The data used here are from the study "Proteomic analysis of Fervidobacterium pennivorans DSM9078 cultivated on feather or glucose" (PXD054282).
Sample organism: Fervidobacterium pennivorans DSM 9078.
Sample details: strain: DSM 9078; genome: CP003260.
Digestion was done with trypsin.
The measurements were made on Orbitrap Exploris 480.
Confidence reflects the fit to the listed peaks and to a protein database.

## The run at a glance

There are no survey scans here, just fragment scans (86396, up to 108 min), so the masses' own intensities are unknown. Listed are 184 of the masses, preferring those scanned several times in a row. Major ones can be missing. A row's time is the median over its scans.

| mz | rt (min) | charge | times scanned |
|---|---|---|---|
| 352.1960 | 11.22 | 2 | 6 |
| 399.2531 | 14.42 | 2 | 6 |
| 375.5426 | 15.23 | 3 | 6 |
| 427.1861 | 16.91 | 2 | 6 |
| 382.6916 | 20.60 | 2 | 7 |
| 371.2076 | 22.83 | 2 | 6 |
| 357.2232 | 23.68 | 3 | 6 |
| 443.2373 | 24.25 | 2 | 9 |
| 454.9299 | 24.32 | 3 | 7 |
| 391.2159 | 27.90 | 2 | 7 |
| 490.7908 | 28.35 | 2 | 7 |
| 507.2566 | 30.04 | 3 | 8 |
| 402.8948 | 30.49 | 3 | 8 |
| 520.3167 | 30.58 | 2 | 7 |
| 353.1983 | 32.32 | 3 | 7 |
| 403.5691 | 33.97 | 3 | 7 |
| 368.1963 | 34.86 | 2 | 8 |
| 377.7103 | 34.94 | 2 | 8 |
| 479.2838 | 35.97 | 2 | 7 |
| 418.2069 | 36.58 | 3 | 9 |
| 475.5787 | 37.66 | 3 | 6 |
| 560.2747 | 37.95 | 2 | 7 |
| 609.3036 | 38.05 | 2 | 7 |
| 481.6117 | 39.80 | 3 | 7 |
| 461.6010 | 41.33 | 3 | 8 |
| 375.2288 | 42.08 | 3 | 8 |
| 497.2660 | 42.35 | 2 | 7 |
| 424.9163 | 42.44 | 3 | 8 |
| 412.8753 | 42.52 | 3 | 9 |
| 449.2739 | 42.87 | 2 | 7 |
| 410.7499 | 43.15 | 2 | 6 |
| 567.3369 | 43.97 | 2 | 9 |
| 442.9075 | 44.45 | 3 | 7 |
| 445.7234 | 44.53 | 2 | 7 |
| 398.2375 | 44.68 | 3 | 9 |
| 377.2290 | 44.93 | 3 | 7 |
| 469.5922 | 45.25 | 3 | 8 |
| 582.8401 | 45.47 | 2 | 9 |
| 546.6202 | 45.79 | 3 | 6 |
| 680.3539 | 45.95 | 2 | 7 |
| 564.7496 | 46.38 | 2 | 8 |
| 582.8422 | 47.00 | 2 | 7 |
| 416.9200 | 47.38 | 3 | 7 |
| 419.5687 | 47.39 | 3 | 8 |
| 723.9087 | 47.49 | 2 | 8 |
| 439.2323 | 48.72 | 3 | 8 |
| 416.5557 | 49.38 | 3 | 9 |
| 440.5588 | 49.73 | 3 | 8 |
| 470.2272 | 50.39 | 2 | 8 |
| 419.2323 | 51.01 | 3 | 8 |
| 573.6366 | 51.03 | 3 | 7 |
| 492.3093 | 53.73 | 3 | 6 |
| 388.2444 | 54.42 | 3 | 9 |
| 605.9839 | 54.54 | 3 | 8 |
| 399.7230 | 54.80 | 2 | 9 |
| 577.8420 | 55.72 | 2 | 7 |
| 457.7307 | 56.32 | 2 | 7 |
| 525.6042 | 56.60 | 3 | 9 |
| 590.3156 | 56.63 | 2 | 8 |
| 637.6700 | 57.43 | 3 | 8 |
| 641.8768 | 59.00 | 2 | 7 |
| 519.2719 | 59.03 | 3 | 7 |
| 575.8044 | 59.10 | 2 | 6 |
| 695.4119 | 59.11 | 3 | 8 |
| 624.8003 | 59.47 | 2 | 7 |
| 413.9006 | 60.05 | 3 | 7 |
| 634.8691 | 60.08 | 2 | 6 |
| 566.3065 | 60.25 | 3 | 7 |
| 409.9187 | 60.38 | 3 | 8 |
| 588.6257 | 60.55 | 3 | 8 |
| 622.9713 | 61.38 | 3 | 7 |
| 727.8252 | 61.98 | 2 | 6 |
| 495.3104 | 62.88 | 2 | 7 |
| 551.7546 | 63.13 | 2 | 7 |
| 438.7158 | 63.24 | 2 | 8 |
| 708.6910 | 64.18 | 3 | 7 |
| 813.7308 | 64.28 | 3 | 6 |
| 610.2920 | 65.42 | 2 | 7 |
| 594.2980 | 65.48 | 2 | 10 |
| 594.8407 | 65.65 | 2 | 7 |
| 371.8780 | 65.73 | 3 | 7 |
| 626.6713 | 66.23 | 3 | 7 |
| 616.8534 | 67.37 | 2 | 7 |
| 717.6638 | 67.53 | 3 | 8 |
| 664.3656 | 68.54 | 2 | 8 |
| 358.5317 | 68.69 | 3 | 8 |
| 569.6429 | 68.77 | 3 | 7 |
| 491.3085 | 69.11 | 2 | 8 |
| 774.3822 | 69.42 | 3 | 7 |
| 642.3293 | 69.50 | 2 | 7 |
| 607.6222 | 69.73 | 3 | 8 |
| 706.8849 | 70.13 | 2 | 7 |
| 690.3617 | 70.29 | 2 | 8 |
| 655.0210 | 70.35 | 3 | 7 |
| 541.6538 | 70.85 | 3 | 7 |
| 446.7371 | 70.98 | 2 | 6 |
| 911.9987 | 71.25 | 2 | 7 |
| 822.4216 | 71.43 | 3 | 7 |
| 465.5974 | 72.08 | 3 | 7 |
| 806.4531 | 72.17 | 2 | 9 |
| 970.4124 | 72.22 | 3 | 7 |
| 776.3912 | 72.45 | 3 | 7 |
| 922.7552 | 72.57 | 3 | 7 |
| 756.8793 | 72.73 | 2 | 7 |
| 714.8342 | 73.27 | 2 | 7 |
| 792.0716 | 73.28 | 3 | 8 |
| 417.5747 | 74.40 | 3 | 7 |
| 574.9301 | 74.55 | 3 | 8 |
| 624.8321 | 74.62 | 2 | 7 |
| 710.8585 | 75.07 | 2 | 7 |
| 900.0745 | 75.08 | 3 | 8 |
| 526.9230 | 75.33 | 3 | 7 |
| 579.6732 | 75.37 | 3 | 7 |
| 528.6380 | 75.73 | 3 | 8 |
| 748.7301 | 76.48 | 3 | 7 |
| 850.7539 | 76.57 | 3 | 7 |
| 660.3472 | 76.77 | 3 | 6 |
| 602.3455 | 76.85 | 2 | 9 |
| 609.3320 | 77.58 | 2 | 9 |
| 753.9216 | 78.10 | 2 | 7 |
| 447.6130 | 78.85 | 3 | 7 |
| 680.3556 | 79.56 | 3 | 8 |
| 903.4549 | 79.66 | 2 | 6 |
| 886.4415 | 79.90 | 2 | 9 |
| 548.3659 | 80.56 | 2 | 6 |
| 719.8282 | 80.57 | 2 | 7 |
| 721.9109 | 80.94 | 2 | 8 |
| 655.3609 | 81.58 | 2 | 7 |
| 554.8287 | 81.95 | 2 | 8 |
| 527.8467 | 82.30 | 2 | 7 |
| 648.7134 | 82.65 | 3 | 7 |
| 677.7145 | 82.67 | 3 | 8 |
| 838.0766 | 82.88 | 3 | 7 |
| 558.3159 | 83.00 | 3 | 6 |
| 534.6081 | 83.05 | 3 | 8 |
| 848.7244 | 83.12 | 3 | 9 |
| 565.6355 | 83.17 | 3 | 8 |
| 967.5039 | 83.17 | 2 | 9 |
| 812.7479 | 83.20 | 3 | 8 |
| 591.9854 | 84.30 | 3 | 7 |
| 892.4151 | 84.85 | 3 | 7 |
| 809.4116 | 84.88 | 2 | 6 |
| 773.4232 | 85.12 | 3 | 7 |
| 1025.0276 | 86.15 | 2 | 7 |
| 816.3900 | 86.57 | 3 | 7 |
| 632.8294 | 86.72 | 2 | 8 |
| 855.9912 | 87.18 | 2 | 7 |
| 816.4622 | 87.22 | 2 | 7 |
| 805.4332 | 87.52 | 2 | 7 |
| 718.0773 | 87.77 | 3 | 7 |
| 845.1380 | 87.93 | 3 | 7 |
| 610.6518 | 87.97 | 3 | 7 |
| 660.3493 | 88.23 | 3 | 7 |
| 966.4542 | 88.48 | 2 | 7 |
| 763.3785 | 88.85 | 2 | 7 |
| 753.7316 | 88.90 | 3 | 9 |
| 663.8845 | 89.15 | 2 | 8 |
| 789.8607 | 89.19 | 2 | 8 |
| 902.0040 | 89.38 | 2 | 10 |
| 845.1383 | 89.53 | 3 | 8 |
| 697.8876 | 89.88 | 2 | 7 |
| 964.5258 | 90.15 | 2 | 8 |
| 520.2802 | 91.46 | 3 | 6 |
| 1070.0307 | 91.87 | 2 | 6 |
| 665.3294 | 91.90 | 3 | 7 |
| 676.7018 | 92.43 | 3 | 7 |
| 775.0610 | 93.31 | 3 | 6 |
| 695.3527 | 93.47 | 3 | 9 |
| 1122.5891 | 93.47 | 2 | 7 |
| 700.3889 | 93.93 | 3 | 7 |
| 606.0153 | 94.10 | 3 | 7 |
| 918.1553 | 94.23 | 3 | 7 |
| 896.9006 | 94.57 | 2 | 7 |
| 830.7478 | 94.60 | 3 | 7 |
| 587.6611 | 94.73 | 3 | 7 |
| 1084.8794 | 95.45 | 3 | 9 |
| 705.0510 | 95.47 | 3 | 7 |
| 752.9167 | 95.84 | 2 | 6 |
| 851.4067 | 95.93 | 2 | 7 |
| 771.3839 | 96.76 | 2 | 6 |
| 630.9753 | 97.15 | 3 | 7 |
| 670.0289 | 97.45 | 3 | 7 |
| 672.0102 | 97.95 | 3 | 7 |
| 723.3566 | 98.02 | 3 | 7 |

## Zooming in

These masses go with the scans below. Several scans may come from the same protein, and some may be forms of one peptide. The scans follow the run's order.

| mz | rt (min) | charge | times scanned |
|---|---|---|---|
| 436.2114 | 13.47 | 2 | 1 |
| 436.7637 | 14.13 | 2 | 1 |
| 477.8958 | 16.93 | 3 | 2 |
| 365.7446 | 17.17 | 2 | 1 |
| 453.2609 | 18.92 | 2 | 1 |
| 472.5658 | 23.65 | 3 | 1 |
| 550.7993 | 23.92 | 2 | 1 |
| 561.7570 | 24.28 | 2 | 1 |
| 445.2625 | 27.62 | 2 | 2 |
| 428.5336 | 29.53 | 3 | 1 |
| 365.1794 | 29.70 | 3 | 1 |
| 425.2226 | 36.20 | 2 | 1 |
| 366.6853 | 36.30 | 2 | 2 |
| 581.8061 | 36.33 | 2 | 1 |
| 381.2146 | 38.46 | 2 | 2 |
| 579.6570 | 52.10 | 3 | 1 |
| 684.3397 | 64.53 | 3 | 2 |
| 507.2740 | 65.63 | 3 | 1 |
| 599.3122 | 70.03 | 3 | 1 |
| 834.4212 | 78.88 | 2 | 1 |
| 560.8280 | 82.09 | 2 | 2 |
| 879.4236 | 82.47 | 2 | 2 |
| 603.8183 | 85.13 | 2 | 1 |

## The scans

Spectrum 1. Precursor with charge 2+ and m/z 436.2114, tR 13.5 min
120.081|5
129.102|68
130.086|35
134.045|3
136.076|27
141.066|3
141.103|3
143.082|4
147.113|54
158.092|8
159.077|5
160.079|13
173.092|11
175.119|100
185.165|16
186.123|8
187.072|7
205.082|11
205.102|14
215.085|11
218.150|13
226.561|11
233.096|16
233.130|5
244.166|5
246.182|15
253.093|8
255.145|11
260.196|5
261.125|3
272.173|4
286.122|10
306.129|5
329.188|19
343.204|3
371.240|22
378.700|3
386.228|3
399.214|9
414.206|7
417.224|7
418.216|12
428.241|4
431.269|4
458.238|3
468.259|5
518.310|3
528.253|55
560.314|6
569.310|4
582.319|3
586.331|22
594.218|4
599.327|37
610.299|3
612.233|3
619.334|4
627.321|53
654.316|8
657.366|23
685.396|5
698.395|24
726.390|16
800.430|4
What each peak is: nothing assigned
Assignment: none found

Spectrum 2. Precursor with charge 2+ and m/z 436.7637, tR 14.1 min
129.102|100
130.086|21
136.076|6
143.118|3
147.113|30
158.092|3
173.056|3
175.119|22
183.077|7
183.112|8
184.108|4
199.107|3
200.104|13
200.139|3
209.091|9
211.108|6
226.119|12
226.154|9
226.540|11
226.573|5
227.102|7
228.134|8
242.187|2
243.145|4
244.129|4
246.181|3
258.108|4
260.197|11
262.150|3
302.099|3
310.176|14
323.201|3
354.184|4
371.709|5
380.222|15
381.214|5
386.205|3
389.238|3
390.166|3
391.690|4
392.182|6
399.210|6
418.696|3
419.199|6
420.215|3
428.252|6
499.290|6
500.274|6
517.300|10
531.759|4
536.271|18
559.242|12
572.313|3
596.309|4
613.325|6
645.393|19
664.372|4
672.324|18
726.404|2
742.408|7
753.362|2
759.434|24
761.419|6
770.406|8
What each peak is:
147.113 → y1 +K
260.197 → y2 +L
389.238 → y3 +E
517.300 → y4 +Q
645.393 → y5 +K
323.201 → y5 2+
759.434 → y6 +N
380.222 → y6 2+
228.134 → b2 +LN
613.325 → b5 +KQE
129.102 → y1-H2O
130.086 → y1-NH3
242.187 → y2-H2O
499.290 → y4-H2O
500.274 → y4-NH3
742.408 → y6-NH3
371.709 → y6-NH3 2+
211.108 → b2-NH3
596.309 → b5-NH3
200.139 → a2
428.252 → precursor-NH3 2+
386.205 → int KQE
Assignment: LNKQELK - 0.99

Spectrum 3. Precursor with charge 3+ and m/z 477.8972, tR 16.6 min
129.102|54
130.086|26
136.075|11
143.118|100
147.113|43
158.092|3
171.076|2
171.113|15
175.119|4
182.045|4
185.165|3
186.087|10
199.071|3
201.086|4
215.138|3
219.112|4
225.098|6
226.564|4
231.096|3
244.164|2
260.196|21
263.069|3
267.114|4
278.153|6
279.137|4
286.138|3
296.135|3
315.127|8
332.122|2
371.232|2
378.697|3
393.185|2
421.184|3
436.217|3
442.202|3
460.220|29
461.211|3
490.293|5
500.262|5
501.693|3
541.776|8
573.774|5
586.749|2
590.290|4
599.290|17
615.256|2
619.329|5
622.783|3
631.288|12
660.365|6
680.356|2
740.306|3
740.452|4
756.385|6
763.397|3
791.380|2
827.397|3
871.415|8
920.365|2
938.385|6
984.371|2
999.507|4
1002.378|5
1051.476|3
What each peak is:
147.113 → y1 +K
260.196 → y2 +I
490.293 → y4 +TE
619.329 → y5 +E
756.385 → y6 +H
378.697 → y6 2+
871.415 → y7 +D
436.217 → y7 2+
999.507 → y8 +K
500.262 → y8 2+
573.774 → y9 2+ +M[+15.9949]
631.288 → y10 2+ +D
171.113 → b2 +GL
286.138 → b3 +D
586.749 → b10 2+
129.102 → y1-H2O
130.086 → y1-NH3
371.232 → y3-H2O
541.776 → y9-CH4SO 2+
599.290 → y10-CH4SO 2+
622.783 → y10-NH3 2+
143.118 → a2
231.096 → int ET
263.069 → int DM[+15.9949]
Assignment: GLDM[+15.9949]KDHETEIK - 0.99

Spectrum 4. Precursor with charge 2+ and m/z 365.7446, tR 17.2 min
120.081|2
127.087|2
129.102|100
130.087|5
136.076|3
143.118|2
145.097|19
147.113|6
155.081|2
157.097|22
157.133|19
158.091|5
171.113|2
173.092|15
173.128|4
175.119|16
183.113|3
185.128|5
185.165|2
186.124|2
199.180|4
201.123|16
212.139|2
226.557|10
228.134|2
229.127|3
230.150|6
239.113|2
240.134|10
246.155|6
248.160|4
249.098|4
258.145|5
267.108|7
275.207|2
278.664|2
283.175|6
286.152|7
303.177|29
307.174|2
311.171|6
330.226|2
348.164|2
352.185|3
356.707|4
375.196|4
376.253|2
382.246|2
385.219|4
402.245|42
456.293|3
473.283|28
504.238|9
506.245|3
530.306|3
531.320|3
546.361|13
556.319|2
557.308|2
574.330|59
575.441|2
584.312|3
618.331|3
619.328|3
What each peak is:
147.113 → y1 +K
275.207 → y2 +K
376.253 → y3 +T
546.361 → y5 +GL
330.226 → y6 2+ +L
185.128 → b2 +AL
129.102 → y1-H2O
130.087 → y1-NH3
157.133 → a2
Assignment: ALGLTKK - 0.70

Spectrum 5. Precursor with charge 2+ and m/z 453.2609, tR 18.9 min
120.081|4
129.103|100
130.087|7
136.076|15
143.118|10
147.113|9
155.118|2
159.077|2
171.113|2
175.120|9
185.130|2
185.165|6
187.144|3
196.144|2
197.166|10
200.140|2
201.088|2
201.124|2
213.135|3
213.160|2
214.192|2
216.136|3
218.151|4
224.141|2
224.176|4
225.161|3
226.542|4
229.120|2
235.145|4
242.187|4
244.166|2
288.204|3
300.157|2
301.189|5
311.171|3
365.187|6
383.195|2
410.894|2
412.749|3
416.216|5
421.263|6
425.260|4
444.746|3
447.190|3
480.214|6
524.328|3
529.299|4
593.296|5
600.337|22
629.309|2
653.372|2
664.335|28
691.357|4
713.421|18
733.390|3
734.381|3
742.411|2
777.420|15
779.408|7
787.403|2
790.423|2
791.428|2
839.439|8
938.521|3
What each peak is:
147.113 → y1 +K
218.151 → y2 +A
365.187 → y3 +M[+15.9949]
480.214 → y4 +D
593.296 → y5 +I
664.335 → y6 +A
777.420 → y7 +L
242.187 → b2 +KL
129.103 → y1-H2O
130.087 → y1-NH3
200.140 → y2-H2O
201.124 → y2-NH3
301.189 → y3-CH4SO
416.216 → y4-CH4SO
529.299 → y5-CH4SO
600.337 → y6-CH4SO
713.421 → y7-CH4SO
224.176 → b2-H2O
225.161 → b2-NH3
214.192 → a2
421.263 → precursor-CH4SO 2+
444.746 → precursor-NH3 2+
300.157 → int AID
447.190 → int AIDM[+15.9949]
Assignment: KLAIDM[+15.9949]AK - 0.99

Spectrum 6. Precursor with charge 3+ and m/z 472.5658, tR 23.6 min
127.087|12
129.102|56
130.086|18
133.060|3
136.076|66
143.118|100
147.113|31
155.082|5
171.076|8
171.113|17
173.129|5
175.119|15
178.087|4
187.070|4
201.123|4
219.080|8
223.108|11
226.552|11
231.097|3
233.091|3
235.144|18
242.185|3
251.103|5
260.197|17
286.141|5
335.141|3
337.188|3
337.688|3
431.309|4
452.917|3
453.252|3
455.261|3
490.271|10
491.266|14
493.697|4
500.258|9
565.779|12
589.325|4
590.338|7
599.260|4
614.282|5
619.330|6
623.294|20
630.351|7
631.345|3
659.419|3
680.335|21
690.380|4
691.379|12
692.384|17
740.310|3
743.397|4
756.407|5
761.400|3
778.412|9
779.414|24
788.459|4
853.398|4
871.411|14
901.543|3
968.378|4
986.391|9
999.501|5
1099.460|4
Against scan 3, this peptide measures about 15.99 Da lighter. Recurring here: scan 3's b2, b3, y1, y2, y5, y7 and y8 2+. Moved by the same mass, divided by the ion's charge: scan 3's y9 2+ to 565.779, y10 2+ to 623.294.
What each peak is:
147.113 → y1 +K
260.197 → y2 +I
619.330 → y5 +ETE
871.411 → y7 +DH
500.258 → y8 2+ +K
565.779 → y9 2+ +M
623.294 → y10 2+ +D
171.113 → b2 +GL
286.141 → b3 +D
129.102 → y1-H2O
130.086 → y1-NH3
242.185 → y2-H2O
853.398 → y7-H2O
614.282 → y10-H2O 2+
143.118 → a2
Assignment: GLDMKDHETEIK - 0.99

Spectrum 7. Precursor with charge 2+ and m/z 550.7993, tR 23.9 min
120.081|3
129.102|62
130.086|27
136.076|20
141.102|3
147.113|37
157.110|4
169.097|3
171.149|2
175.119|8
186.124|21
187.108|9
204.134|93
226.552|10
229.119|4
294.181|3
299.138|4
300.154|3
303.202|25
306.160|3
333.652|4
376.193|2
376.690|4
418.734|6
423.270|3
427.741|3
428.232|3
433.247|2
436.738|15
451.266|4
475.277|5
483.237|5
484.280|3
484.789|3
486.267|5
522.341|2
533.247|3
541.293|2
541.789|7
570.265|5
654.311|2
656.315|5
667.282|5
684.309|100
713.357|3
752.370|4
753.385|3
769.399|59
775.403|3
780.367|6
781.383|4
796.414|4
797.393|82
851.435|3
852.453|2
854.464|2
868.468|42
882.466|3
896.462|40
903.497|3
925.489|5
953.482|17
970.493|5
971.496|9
What each peak is: nothing assigned
Assignment: none found
Seems to contain ions of: RYYSNIVGK/2 at m/z 550.30, with y1 147.113, y2 204.134, y3 303.202, b3 483.237, b4 570.265, b5 684.309, b6 797.393, b7 896.462, b8 953.482

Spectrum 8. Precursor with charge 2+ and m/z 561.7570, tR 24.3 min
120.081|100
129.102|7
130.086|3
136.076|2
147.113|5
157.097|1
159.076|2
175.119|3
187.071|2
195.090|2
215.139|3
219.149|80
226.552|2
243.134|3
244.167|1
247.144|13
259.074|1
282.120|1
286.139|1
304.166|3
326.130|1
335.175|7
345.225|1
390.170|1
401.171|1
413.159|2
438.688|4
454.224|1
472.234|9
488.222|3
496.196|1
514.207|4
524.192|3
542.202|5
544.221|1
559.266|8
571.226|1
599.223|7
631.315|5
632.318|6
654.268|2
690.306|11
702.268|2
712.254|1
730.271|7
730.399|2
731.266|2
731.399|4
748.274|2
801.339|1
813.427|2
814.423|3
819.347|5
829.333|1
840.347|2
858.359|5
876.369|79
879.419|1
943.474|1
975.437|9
What each peak is:
147.113 → y1 +K
335.175 → y3 +GM
472.234 → y4 +H
559.266 → y5 +S
690.306 → y6 +M
819.347 → y7 +E
876.369 → y8 +G
438.688 → y8 2+
975.437 → y9 +V
488.222 → y9 2+
247.144 → b2 +FV
304.166 → b3 +G
129.102 → y1-H2O
130.086 → y1-NH3
454.224 → y4-H2O
801.339 → y7-H2O
401.171 → y7-H2O 2+
858.359 → y8-H2O
219.149 → a2
157.097 → int VG
159.076 → int GE-CO
187.071 → int GE
282.120 → int SHG
286.139 → int VGE
326.130 → int HGM
413.159 → int MSHG
120.081 → F immonium
Assignment: FVGEMSHGMK - 0.99

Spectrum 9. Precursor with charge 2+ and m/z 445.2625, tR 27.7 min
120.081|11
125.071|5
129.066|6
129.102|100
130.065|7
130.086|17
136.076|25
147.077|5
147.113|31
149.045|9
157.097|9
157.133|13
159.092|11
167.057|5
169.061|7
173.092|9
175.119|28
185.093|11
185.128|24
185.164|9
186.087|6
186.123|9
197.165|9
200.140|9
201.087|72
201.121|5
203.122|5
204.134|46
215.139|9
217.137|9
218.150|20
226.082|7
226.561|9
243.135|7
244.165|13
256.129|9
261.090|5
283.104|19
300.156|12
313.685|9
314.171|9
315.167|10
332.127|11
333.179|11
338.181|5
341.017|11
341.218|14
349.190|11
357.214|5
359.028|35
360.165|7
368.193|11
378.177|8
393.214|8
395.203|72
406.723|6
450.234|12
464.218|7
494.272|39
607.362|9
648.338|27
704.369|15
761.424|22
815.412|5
Compared with scan 5, the neutral mass is about 16.00 Da lighter. The peaks in common include scan 5's y1 and y2. Moved by the same mass: that scan's y3 to 349.190, y4 to 464.218, y6 to 648.338, y7 to 761.424.
What each peak is:
147.113 → y1 +K
218.150 → y2 +A
349.190 → y3 +M
464.218 → y4 +D
648.338 → y6 +AI
761.424 → y7 +L
129.102 → y1-H2O
130.086 → y1-NH3
200.140 → y2-H2O
201.121 → y2-NH3
Assignment: KLAIDMAK - 0.90

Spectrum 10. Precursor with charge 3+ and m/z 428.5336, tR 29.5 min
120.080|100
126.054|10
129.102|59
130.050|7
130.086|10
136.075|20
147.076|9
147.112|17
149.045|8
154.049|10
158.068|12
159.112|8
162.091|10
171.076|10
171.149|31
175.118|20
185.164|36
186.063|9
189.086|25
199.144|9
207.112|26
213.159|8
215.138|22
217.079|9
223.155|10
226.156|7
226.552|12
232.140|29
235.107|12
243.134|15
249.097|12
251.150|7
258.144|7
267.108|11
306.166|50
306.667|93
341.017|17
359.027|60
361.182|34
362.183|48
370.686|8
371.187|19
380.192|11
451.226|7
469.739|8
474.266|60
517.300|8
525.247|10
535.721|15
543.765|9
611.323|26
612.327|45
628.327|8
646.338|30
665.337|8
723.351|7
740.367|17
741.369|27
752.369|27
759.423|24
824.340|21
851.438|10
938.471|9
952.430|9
What each peak is:
175.118 → y1 +R
451.226 → y3 +FE
824.340 → y6 +EED
952.430 → y7 +K
525.247 → y8 2+ +P
235.107 → b2 +FS
207.112 → a2
120.080 → F immonium
Assignment: FSPKEEDFER - 0.55

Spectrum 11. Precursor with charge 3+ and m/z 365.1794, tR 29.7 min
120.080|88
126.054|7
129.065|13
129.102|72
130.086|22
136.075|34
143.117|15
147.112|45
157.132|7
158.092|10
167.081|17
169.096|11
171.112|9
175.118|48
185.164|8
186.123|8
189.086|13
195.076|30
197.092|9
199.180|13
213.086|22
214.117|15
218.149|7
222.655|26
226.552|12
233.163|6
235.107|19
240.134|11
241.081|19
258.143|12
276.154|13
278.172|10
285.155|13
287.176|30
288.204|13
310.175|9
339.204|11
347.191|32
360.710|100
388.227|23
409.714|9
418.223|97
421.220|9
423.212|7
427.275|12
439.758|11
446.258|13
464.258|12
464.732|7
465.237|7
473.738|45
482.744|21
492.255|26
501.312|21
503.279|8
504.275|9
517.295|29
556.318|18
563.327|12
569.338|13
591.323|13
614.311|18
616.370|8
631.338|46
What each peak is:
175.118 → y1 +R
288.204 → y2 +L
222.655 → y3 2+ +R
287.176 → y4 2+ +E
360.710 → y5 2+ +F
418.223 → y6 2+ +D
482.744 → y7 2+ +E
158.092 → y1-NH3
427.275 → y3-NH3
556.318 → y4-NH3
278.172 → y4-H2O 2+
409.714 → y6-NH3 2+
473.738 → y7-H2O 2+
241.081 → b2-H2O
120.080 → F immonium
Assignment: EEDFERLR - 0.99

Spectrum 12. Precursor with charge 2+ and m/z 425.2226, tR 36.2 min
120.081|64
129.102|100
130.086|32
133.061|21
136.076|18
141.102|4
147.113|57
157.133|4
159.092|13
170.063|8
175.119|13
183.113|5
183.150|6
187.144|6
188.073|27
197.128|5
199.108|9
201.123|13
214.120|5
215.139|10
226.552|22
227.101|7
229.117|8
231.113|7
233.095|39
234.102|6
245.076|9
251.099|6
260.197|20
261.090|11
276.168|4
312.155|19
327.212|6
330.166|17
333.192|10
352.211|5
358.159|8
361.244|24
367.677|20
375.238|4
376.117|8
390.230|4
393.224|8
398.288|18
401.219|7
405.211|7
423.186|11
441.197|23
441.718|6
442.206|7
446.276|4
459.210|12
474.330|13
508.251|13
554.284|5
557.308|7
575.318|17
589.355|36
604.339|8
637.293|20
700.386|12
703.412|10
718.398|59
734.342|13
What each peak is:
147.113 → y1 +K
260.197 → y2 +I
361.244 → y3 +T
474.330 → y4 +I
589.355 → y5 +D
718.398 → y6 +E
261.090 → b2 +ME
376.117 → b3 +D
129.102 → y1-H2O
130.086 → y1-NH3
700.386 → y6-H2O
233.095 → a2
312.155 → int DIT-H2O
330.166 → int DIT
358.159 → int EDI
459.210 → int EDIT
Assignment: MEDITIK - 0.99

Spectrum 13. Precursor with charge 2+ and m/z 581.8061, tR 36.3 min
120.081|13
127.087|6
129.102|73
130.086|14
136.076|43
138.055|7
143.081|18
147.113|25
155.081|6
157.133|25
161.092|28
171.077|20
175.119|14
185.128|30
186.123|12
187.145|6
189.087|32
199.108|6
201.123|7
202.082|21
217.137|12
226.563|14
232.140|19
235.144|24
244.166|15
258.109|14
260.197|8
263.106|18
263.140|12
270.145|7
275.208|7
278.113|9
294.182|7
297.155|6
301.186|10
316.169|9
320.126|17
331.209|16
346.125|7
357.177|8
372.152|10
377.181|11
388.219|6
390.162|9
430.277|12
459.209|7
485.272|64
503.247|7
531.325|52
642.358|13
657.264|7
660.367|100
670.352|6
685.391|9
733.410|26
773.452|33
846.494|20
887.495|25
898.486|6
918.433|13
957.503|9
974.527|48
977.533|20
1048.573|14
What each peak is: nothing assigned
Assignment: unassigned
Seems to contain ions of: VYNVTVPPSGK/2 at m/z 580.82, with y1 147.113, b2 263.140, b3 377.181, y4 388.219, y5 485.272, y7 685.391, b9 957.503

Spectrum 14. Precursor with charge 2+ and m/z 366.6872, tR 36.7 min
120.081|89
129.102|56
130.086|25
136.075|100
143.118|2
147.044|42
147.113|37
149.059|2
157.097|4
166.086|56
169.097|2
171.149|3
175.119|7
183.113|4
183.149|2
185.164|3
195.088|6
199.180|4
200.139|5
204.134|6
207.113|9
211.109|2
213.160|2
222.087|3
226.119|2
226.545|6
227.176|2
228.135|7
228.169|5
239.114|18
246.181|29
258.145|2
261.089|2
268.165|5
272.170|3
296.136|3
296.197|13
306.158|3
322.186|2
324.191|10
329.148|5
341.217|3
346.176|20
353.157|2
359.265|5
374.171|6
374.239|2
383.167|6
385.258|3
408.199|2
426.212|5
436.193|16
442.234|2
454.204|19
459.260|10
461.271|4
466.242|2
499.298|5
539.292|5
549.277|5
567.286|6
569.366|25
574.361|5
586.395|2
What each peak is: nothing assigned
Assignment: no peptide assigned

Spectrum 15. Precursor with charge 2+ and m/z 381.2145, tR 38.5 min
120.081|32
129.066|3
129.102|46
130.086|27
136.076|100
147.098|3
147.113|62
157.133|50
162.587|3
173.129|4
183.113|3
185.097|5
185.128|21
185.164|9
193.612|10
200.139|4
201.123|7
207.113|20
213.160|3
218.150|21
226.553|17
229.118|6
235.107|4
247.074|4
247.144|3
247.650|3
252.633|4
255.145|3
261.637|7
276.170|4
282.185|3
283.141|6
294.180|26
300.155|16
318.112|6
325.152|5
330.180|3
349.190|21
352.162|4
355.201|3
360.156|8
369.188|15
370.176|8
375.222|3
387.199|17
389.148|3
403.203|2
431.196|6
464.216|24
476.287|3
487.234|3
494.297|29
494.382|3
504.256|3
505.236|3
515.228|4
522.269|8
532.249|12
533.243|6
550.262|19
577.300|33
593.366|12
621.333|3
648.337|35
Relative to scan 9, the neutral mass is about 128.10 Da lighter. Recurring here: scan 9's y1, y2, y3, y4 and y6.
What each peak is:
147.113 → y1 +K
218.150 → y2 +A
349.190 → y3 +M
464.216 → y4 +D
577.300 → y5 +I
648.337 → y6 +A
185.128 → b2 +LA
129.102 → y1-H2O
130.086 → y1-NH3
200.139 → y2-H2O
201.123 → y2-NH3
157.133 → a2
300.155 → int AID
318.112 → int DMA
360.156 → int IDM
431.196 → int AIDM
Assignment: LAIDMAK - 0.99

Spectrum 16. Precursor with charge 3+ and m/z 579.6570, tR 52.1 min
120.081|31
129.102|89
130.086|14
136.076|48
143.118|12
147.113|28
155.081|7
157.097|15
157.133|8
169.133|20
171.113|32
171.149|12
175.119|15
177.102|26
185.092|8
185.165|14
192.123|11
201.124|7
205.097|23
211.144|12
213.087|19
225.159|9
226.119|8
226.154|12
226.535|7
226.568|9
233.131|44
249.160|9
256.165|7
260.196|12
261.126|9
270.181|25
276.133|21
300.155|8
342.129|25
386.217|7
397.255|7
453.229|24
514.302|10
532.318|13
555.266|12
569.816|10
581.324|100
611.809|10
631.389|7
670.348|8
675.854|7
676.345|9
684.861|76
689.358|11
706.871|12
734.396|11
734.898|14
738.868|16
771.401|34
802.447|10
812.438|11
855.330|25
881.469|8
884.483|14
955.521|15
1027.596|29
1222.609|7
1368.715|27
What each peak is:
147.113 → y1 +K
260.196 → y2 +L
397.255 → y3 +H
689.358 → y5 +YE
802.447 → y6 +I
1027.596 → y8 +PK
514.302 → y8 2+
1368.715 → y11 +PDE
684.861 → y11 2+
734.396 → y12 2+ +V
812.438 → y14 2+ +GV
171.113 → b2 +IG
270.181 → b3 +V
581.324 → b6 +VPD
129.102 → y1-H2O
130.086 → y1-NH3
569.816 → y9-H2O 2+
675.854 → y11-H2O 2+
676.345 → y11-NH3 2+
143.118 → a2
157.097 → int GV
185.092 → int PD-CO
213.087 → int PD
226.154 → int PK
256.165 → int GVV
342.129 → int PDE
136.076 → Y immonium
734.898 → y12 2+ isotope
Assignment: IGVVPDEPKIYEHLK - 0.99

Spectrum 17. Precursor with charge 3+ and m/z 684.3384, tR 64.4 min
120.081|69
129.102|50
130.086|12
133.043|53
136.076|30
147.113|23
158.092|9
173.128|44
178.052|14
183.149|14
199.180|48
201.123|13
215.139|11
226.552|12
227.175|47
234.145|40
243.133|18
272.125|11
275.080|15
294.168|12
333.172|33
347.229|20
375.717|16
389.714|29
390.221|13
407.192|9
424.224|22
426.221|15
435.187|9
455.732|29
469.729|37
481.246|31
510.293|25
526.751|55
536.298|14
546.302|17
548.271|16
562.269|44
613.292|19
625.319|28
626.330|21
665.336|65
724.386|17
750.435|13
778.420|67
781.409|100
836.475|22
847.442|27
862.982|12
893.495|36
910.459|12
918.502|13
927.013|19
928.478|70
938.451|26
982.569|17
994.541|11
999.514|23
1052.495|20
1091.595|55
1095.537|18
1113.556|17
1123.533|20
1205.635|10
What each peak is:
147.113 → y1 +K
234.145 → y2 +S
347.229 → y3 +L
510.293 → y4 +Y
625.319 → y5 +D
724.386 → y6 +V
781.409 → y7 +G
928.478 → y8 +F
999.514 → y9 +A
1113.556 → y10 +N
294.168 → b2 +HR
536.298 → b4 +IE
665.336 → b5 +E
333.172 → b5 2+
778.420 → b6 +L
389.714 → b6 2+
938.451 → b7 +C[+57.0215]
469.729 → b7 2+
1052.495 → b8 +N
526.751 → b8 2+
1123.533 → b9 +A
562.269 → b9 2+
129.102 → y1-H2O
130.086 → y1-NH3
910.459 → y8-H2O
455.732 → y8-H2O 2+
1095.537 → y10-H2O
390.221 → b3-NH3
173.128 → int LS-CO
201.123 → int LS
215.139 → int IE-CO
243.133 → int IE
272.125 → int GVD
275.080 → int C[+57.0215]N
435.187 → int GVDY
120.081 → F immonium
133.043 → C(cam) immonium
136.076 → Y immonium
Assignment: HRIEELC[+57.0215]NAFGVDYLSK - 0.99
Further peaks fit a co-eluting peptide: ILLEYGSANPTGPLTVGHGR/3 at m/z 684.70, with b2 227.175, y4 426.221, y8 836.475, y9 893.495, y10 994.541, y11 1091.595, y12 1205.635

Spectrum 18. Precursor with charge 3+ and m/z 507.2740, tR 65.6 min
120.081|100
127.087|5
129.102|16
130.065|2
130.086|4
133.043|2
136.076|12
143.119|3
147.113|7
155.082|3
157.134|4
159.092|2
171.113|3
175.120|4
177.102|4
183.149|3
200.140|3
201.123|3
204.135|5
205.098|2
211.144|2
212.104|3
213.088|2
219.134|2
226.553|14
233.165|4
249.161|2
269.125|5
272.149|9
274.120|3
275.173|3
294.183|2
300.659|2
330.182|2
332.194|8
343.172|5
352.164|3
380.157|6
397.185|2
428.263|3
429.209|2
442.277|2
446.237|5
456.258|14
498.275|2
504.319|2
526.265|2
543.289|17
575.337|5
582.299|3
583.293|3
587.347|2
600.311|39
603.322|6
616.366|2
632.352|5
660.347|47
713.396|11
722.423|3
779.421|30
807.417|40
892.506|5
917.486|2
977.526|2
What each peak is:
147.113 → y1 +K
204.135 → y2 +G
275.173 → y3 +A
332.194 → y4 +G
446.237 → y5 +N
543.289 → y6 +P
272.149 → y6 2+
600.311 → y7 +G
300.659 → y7 2+
713.396 → y8 +L
917.486 → y10 +GF
343.172 → b3 +RGE
456.258 → b4 +I
603.322 → b5 +F
660.347 → b6 +G
807.417 → b7 +F
977.526 → b9 +LG
129.102 → y1-H2O
130.086 → y1-NH3
429.209 → y5-NH3
526.265 → y6-NH3
428.263 → a4
632.352 → a6
779.421 → a7
127.087 → int GP-CO
143.119 → int LG-CO
155.082 → int GP
171.113 → int LG
177.102 → int FG-CO
205.098 → int FG
212.104 → int PN
269.125 → int GPN
352.164 → int FGF
397.185 → int PNGAG
120.081 → F immonium
Assignment: RGEIFGFLGPNGAGK - 0.99

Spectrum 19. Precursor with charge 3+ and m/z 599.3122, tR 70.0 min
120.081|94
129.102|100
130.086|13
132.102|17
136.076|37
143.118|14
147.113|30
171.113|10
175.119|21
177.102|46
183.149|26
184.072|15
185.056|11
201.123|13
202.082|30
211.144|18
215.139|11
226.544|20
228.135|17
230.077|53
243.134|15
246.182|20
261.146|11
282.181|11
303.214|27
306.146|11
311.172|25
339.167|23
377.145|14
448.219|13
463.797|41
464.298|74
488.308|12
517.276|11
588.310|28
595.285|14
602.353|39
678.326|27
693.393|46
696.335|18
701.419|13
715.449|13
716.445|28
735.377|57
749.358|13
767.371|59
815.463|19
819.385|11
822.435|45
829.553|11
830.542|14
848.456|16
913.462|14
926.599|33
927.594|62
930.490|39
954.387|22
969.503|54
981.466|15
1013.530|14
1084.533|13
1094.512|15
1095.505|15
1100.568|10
What each peak is:
147.113 → y1 +K
246.182 → y2 +V
488.308 → y4 +LE
602.353 → y5 +N
701.419 → y6 +V
815.463 → y7 +N
930.490 → y8 +D
448.219 → b4
595.285 → b5 +F
696.335 → b6 +T
767.371 → b7 +A
981.466 → b9 +VD
1095.505 → b10 +N
129.102 → y1-H2O
130.086 → y1-NH3
913.462 → y8-NH3
678.326 → b6-H2O
749.358 → b7-H2O
120.081 → F immonium
Assignment: KFGDFTAVDNVNLEVK - 0.99

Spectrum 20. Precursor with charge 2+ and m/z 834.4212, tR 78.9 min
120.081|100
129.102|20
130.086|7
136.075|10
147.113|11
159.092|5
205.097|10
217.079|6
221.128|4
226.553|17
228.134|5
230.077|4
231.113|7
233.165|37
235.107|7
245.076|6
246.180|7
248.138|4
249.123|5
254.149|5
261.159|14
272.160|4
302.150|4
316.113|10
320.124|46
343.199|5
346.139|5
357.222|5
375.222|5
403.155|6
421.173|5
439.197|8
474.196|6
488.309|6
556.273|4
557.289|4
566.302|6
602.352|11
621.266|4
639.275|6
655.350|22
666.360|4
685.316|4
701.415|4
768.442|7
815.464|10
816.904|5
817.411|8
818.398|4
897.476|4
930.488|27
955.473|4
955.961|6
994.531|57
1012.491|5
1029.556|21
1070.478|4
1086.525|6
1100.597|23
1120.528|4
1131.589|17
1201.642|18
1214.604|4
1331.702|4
Against scan 19, this peptide measures about 128.09 Da lighter. Recurring here: that scan's y1, y2, y4, y5, y6, y7 and y8. Moved by the same mass: scan 19's b4 to 320.124 (b3 here), b7 to 639.275 (b6 here).
What each peak is:
147.113 → y1 +K
246.180 → y2 +V
375.222 → y3 +E
488.309 → y4 +L
602.352 → y5 +N
701.415 → y6 +V
815.464 → y7 +N
930.488 → y8 +D
1029.556 → y9 +V
1100.597 → y10 +A
1201.642 → y11 +T
205.097 → b2 +FG
320.124 → b3 +D
639.275 → b6 +FTA
129.102 → y1-H2O
130.086 → y1-NH3
621.266 → b6-H2O
221.128 → int FT-CO
228.134 → int NL
230.077 → int DN
231.113 → int FT-H2O
249.123 → int FT
254.149 → int TAV-H2O
272.160 → int TAV
421.173 → int GDFT
120.081 → F immonium
Assignment: FGDFTAVDNVNLEVK - 0.99

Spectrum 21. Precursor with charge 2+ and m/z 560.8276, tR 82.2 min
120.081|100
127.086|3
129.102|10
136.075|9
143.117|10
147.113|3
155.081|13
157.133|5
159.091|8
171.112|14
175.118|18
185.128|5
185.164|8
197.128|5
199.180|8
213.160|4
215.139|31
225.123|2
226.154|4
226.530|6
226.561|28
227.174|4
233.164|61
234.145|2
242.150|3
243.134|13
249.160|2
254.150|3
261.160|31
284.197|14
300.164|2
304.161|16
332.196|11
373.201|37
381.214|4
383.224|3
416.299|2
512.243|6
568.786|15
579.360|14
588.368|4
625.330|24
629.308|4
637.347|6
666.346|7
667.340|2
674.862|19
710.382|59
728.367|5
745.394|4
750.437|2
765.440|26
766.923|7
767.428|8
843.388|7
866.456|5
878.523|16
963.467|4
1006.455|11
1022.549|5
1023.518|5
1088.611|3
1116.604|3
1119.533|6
What each peak is: nothing assigned
Assignment: unknown

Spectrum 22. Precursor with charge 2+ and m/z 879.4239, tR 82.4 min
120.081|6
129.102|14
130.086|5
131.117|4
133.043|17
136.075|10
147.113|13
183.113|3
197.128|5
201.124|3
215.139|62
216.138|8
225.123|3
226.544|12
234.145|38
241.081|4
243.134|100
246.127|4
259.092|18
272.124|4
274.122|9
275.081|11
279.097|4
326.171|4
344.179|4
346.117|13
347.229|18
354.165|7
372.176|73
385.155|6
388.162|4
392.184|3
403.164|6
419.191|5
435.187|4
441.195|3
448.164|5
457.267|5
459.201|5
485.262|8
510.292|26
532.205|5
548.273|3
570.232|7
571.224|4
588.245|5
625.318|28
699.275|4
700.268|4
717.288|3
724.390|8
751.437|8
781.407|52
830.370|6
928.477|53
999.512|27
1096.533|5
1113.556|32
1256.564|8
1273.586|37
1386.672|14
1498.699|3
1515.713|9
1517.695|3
Against scan 17, this peptide measures about 293.16 Da lighter. Shared peaks include scan 17's y3, y4, y5, y6, y7, y8, y9 and y10. Moved by the same mass: that scan's b4 to 243.134 (b2 here), b5 to 372.176 (b3 here), b6 to 485.262 (b4 here), b9 to 830.370 (b7 here).
What each peak is:
147.113 → y1 +K
234.145 → y2 +S
347.229 → y3 +L
510.292 → y4 +Y
625.318 → y5 +D
724.390 → y6 +V
781.407 → y7 +G
928.477 → y8 +F
999.512 → y9 +A
1113.556 → y10 +N
1273.586 → y11 +C[+57.0215]
1386.672 → y12 +L
1515.713 → y13 +E
243.134 → b2 +IE
372.176 → b3 +E
485.262 → b4 +L
830.370 → b7 +C[+57.0215]NA
129.102 → y1-H2O
130.086 → y1-NH3
1096.533 → y10-NH3
548.273 → y10-H2O 2+
1256.564 → y11-NH3
1498.699 → y13-NH3
225.123 → b2-H2O
354.165 → b3-H2O
215.139 → a2
344.179 → a3
457.267 → a4
183.113 → int LS-H2O
201.124 → int LS
241.081 → int EE-H2O
246.127 → int LC[+57.0215]-CO
259.092 → int EE
272.124 → int GVD
274.122 → int LC[+57.0215]
275.081 → int C[+57.0215]N
279.097 → int DY
346.117 → int C[+57.0215]NA
385.155 → int ELC[+57.0215]-H2O
388.162 → int LC[+57.0215]N
392.184 → int DYL
403.164 → int ELC[+57.0215]
419.191 → int FGVD
435.187 → int GVDY
459.201 → int LC[+57.0215]NA
532.205 → int EELC[+57.0215]
120.081 → F immonium
133.043 → C(cam) immonium
136.075 → Y immonium
Assignment: IEELC[+57.0215]NAFGVDYLSK - 0.99

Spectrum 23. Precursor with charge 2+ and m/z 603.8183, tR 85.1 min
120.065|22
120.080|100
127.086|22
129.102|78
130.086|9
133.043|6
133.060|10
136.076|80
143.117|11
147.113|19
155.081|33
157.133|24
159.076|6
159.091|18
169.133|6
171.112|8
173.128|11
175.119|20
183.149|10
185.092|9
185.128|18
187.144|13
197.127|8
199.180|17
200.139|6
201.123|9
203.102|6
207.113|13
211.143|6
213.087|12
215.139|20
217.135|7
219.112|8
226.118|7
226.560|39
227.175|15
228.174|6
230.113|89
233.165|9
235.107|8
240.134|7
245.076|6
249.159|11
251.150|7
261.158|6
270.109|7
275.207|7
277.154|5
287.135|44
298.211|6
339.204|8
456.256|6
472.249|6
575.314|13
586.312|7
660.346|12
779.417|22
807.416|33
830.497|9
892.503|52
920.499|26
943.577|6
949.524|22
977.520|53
Relative to scan 18, this peptide measures about 313.18 Da lighter. Shared peaks include scan 18's b4, b6, b7 and b9. Moved by the same mass: scan 18's y5 to 133.060 (y1 here), y6 to 230.113 (y2 here), y7 to 287.135 (y3 here).
What each peak is:
133.060 → y1 +N
230.113 → y2 +P
287.135 → y3 +G
456.256 → b4
660.346 → b6 +FG
807.416 → b7 +F
920.499 → b8 +L
977.520 → b9 +G
213.087 → y2-NH3
270.109 → y3-NH3
779.417 → a7
892.503 → a8
949.524 → a9
120.080 → F immonium
Assignment: RGEIFGFLGPN - 0.99

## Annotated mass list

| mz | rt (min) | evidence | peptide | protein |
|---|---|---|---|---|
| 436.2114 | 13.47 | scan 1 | no label | - |
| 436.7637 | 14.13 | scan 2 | LNKQELK | ABC-type multidrug transport system, ATPase component (H9UBM4) |
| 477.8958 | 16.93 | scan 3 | GLDM[+15.9949]KDHETEIK | ABC-type multidrug transport system, ATPase component (H9UBM4) |
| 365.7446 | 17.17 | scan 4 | ALGLTKK (uncertain) | ABC-type multidrug transport system, ATPase component (H9UBM4), if the peptide is right |
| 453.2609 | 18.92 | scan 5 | KLAIDM[+15.9949]AK | Flavoprotein (H9UB99) |
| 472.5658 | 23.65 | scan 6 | GLDMKDHETEIK | ABC-type multidrug transport system, ATPase component (H9UBM4) |
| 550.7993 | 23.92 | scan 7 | no label | - |
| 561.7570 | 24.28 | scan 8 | FVGEMSHGMK | ABC-type multidrug transport system, ATPase component (H9UBM4) |
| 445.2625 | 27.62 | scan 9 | KLAIDMAK | Flavoprotein (H9UB99) |
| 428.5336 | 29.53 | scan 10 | FSPKEEDFER (uncertain) | Flavoprotein (H9UB99), if the peptide is right |
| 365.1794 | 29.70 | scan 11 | EEDFERLR | Flavoprotein (H9UB99) |
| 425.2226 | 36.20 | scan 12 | MEDITIK | ABC-type multidrug transport system, ATPase component (H9UBM4) |
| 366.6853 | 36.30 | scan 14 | no label | - |
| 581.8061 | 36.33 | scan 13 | no label | - |
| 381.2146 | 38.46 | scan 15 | LAIDMAK | Flavoprotein (H9UB99) |
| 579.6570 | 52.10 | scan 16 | IGVVPDEPKIYEHLK | ABC-type multidrug transport system, ATPase component (H9UBM4) |
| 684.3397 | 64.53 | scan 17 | HRIEELC[+57.0215]NAFGVDYLSK | ABC-type multidrug transport system, ATPase component (H9UBM4) |
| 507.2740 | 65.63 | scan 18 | RGEIFGFLGPNGAGK | ABC-type multidrug transport system, ATPase component (H9UBM4) |
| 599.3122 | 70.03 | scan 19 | KFGDFTAVDNVNLEVK | ABC-type multidrug transport system, ATPase component (H9UBM4) |
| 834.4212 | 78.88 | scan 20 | FGDFTAVDNVNLEVK | ABC-type multidrug transport system, ATPase component (H9UBM4) |
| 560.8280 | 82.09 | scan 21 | no label | - |
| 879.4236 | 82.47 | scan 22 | IEELC[+57.0215]NAFGVDYLSK | ABC-type multidrug transport system, ATPase component (H9UBM4) |
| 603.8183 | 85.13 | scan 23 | RGEIFGFLGPN | ABC-type multidrug transport system, ATPase component (H9UBM4) |

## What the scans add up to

- Scans 2, 3, 6, 8, 12, 16, 17, 18, 19, 20, 22 and 23: 11 peptides of ABC-type multidrug transport system, ATPase component (Ferpe_0801, H9UBM4). These scans cover residues 1-7, 14-44, 66-77, 80-94 and 108-141 of its 250 residues. Scan 4 may belong here too.
- Scans 5, 9, 11 and 15: 3 peptides of Flavoprotein (Ferpe_0664, H9UB99). These scans cover residues 377-392 of its 397 residues. Scan 10 may belong here too.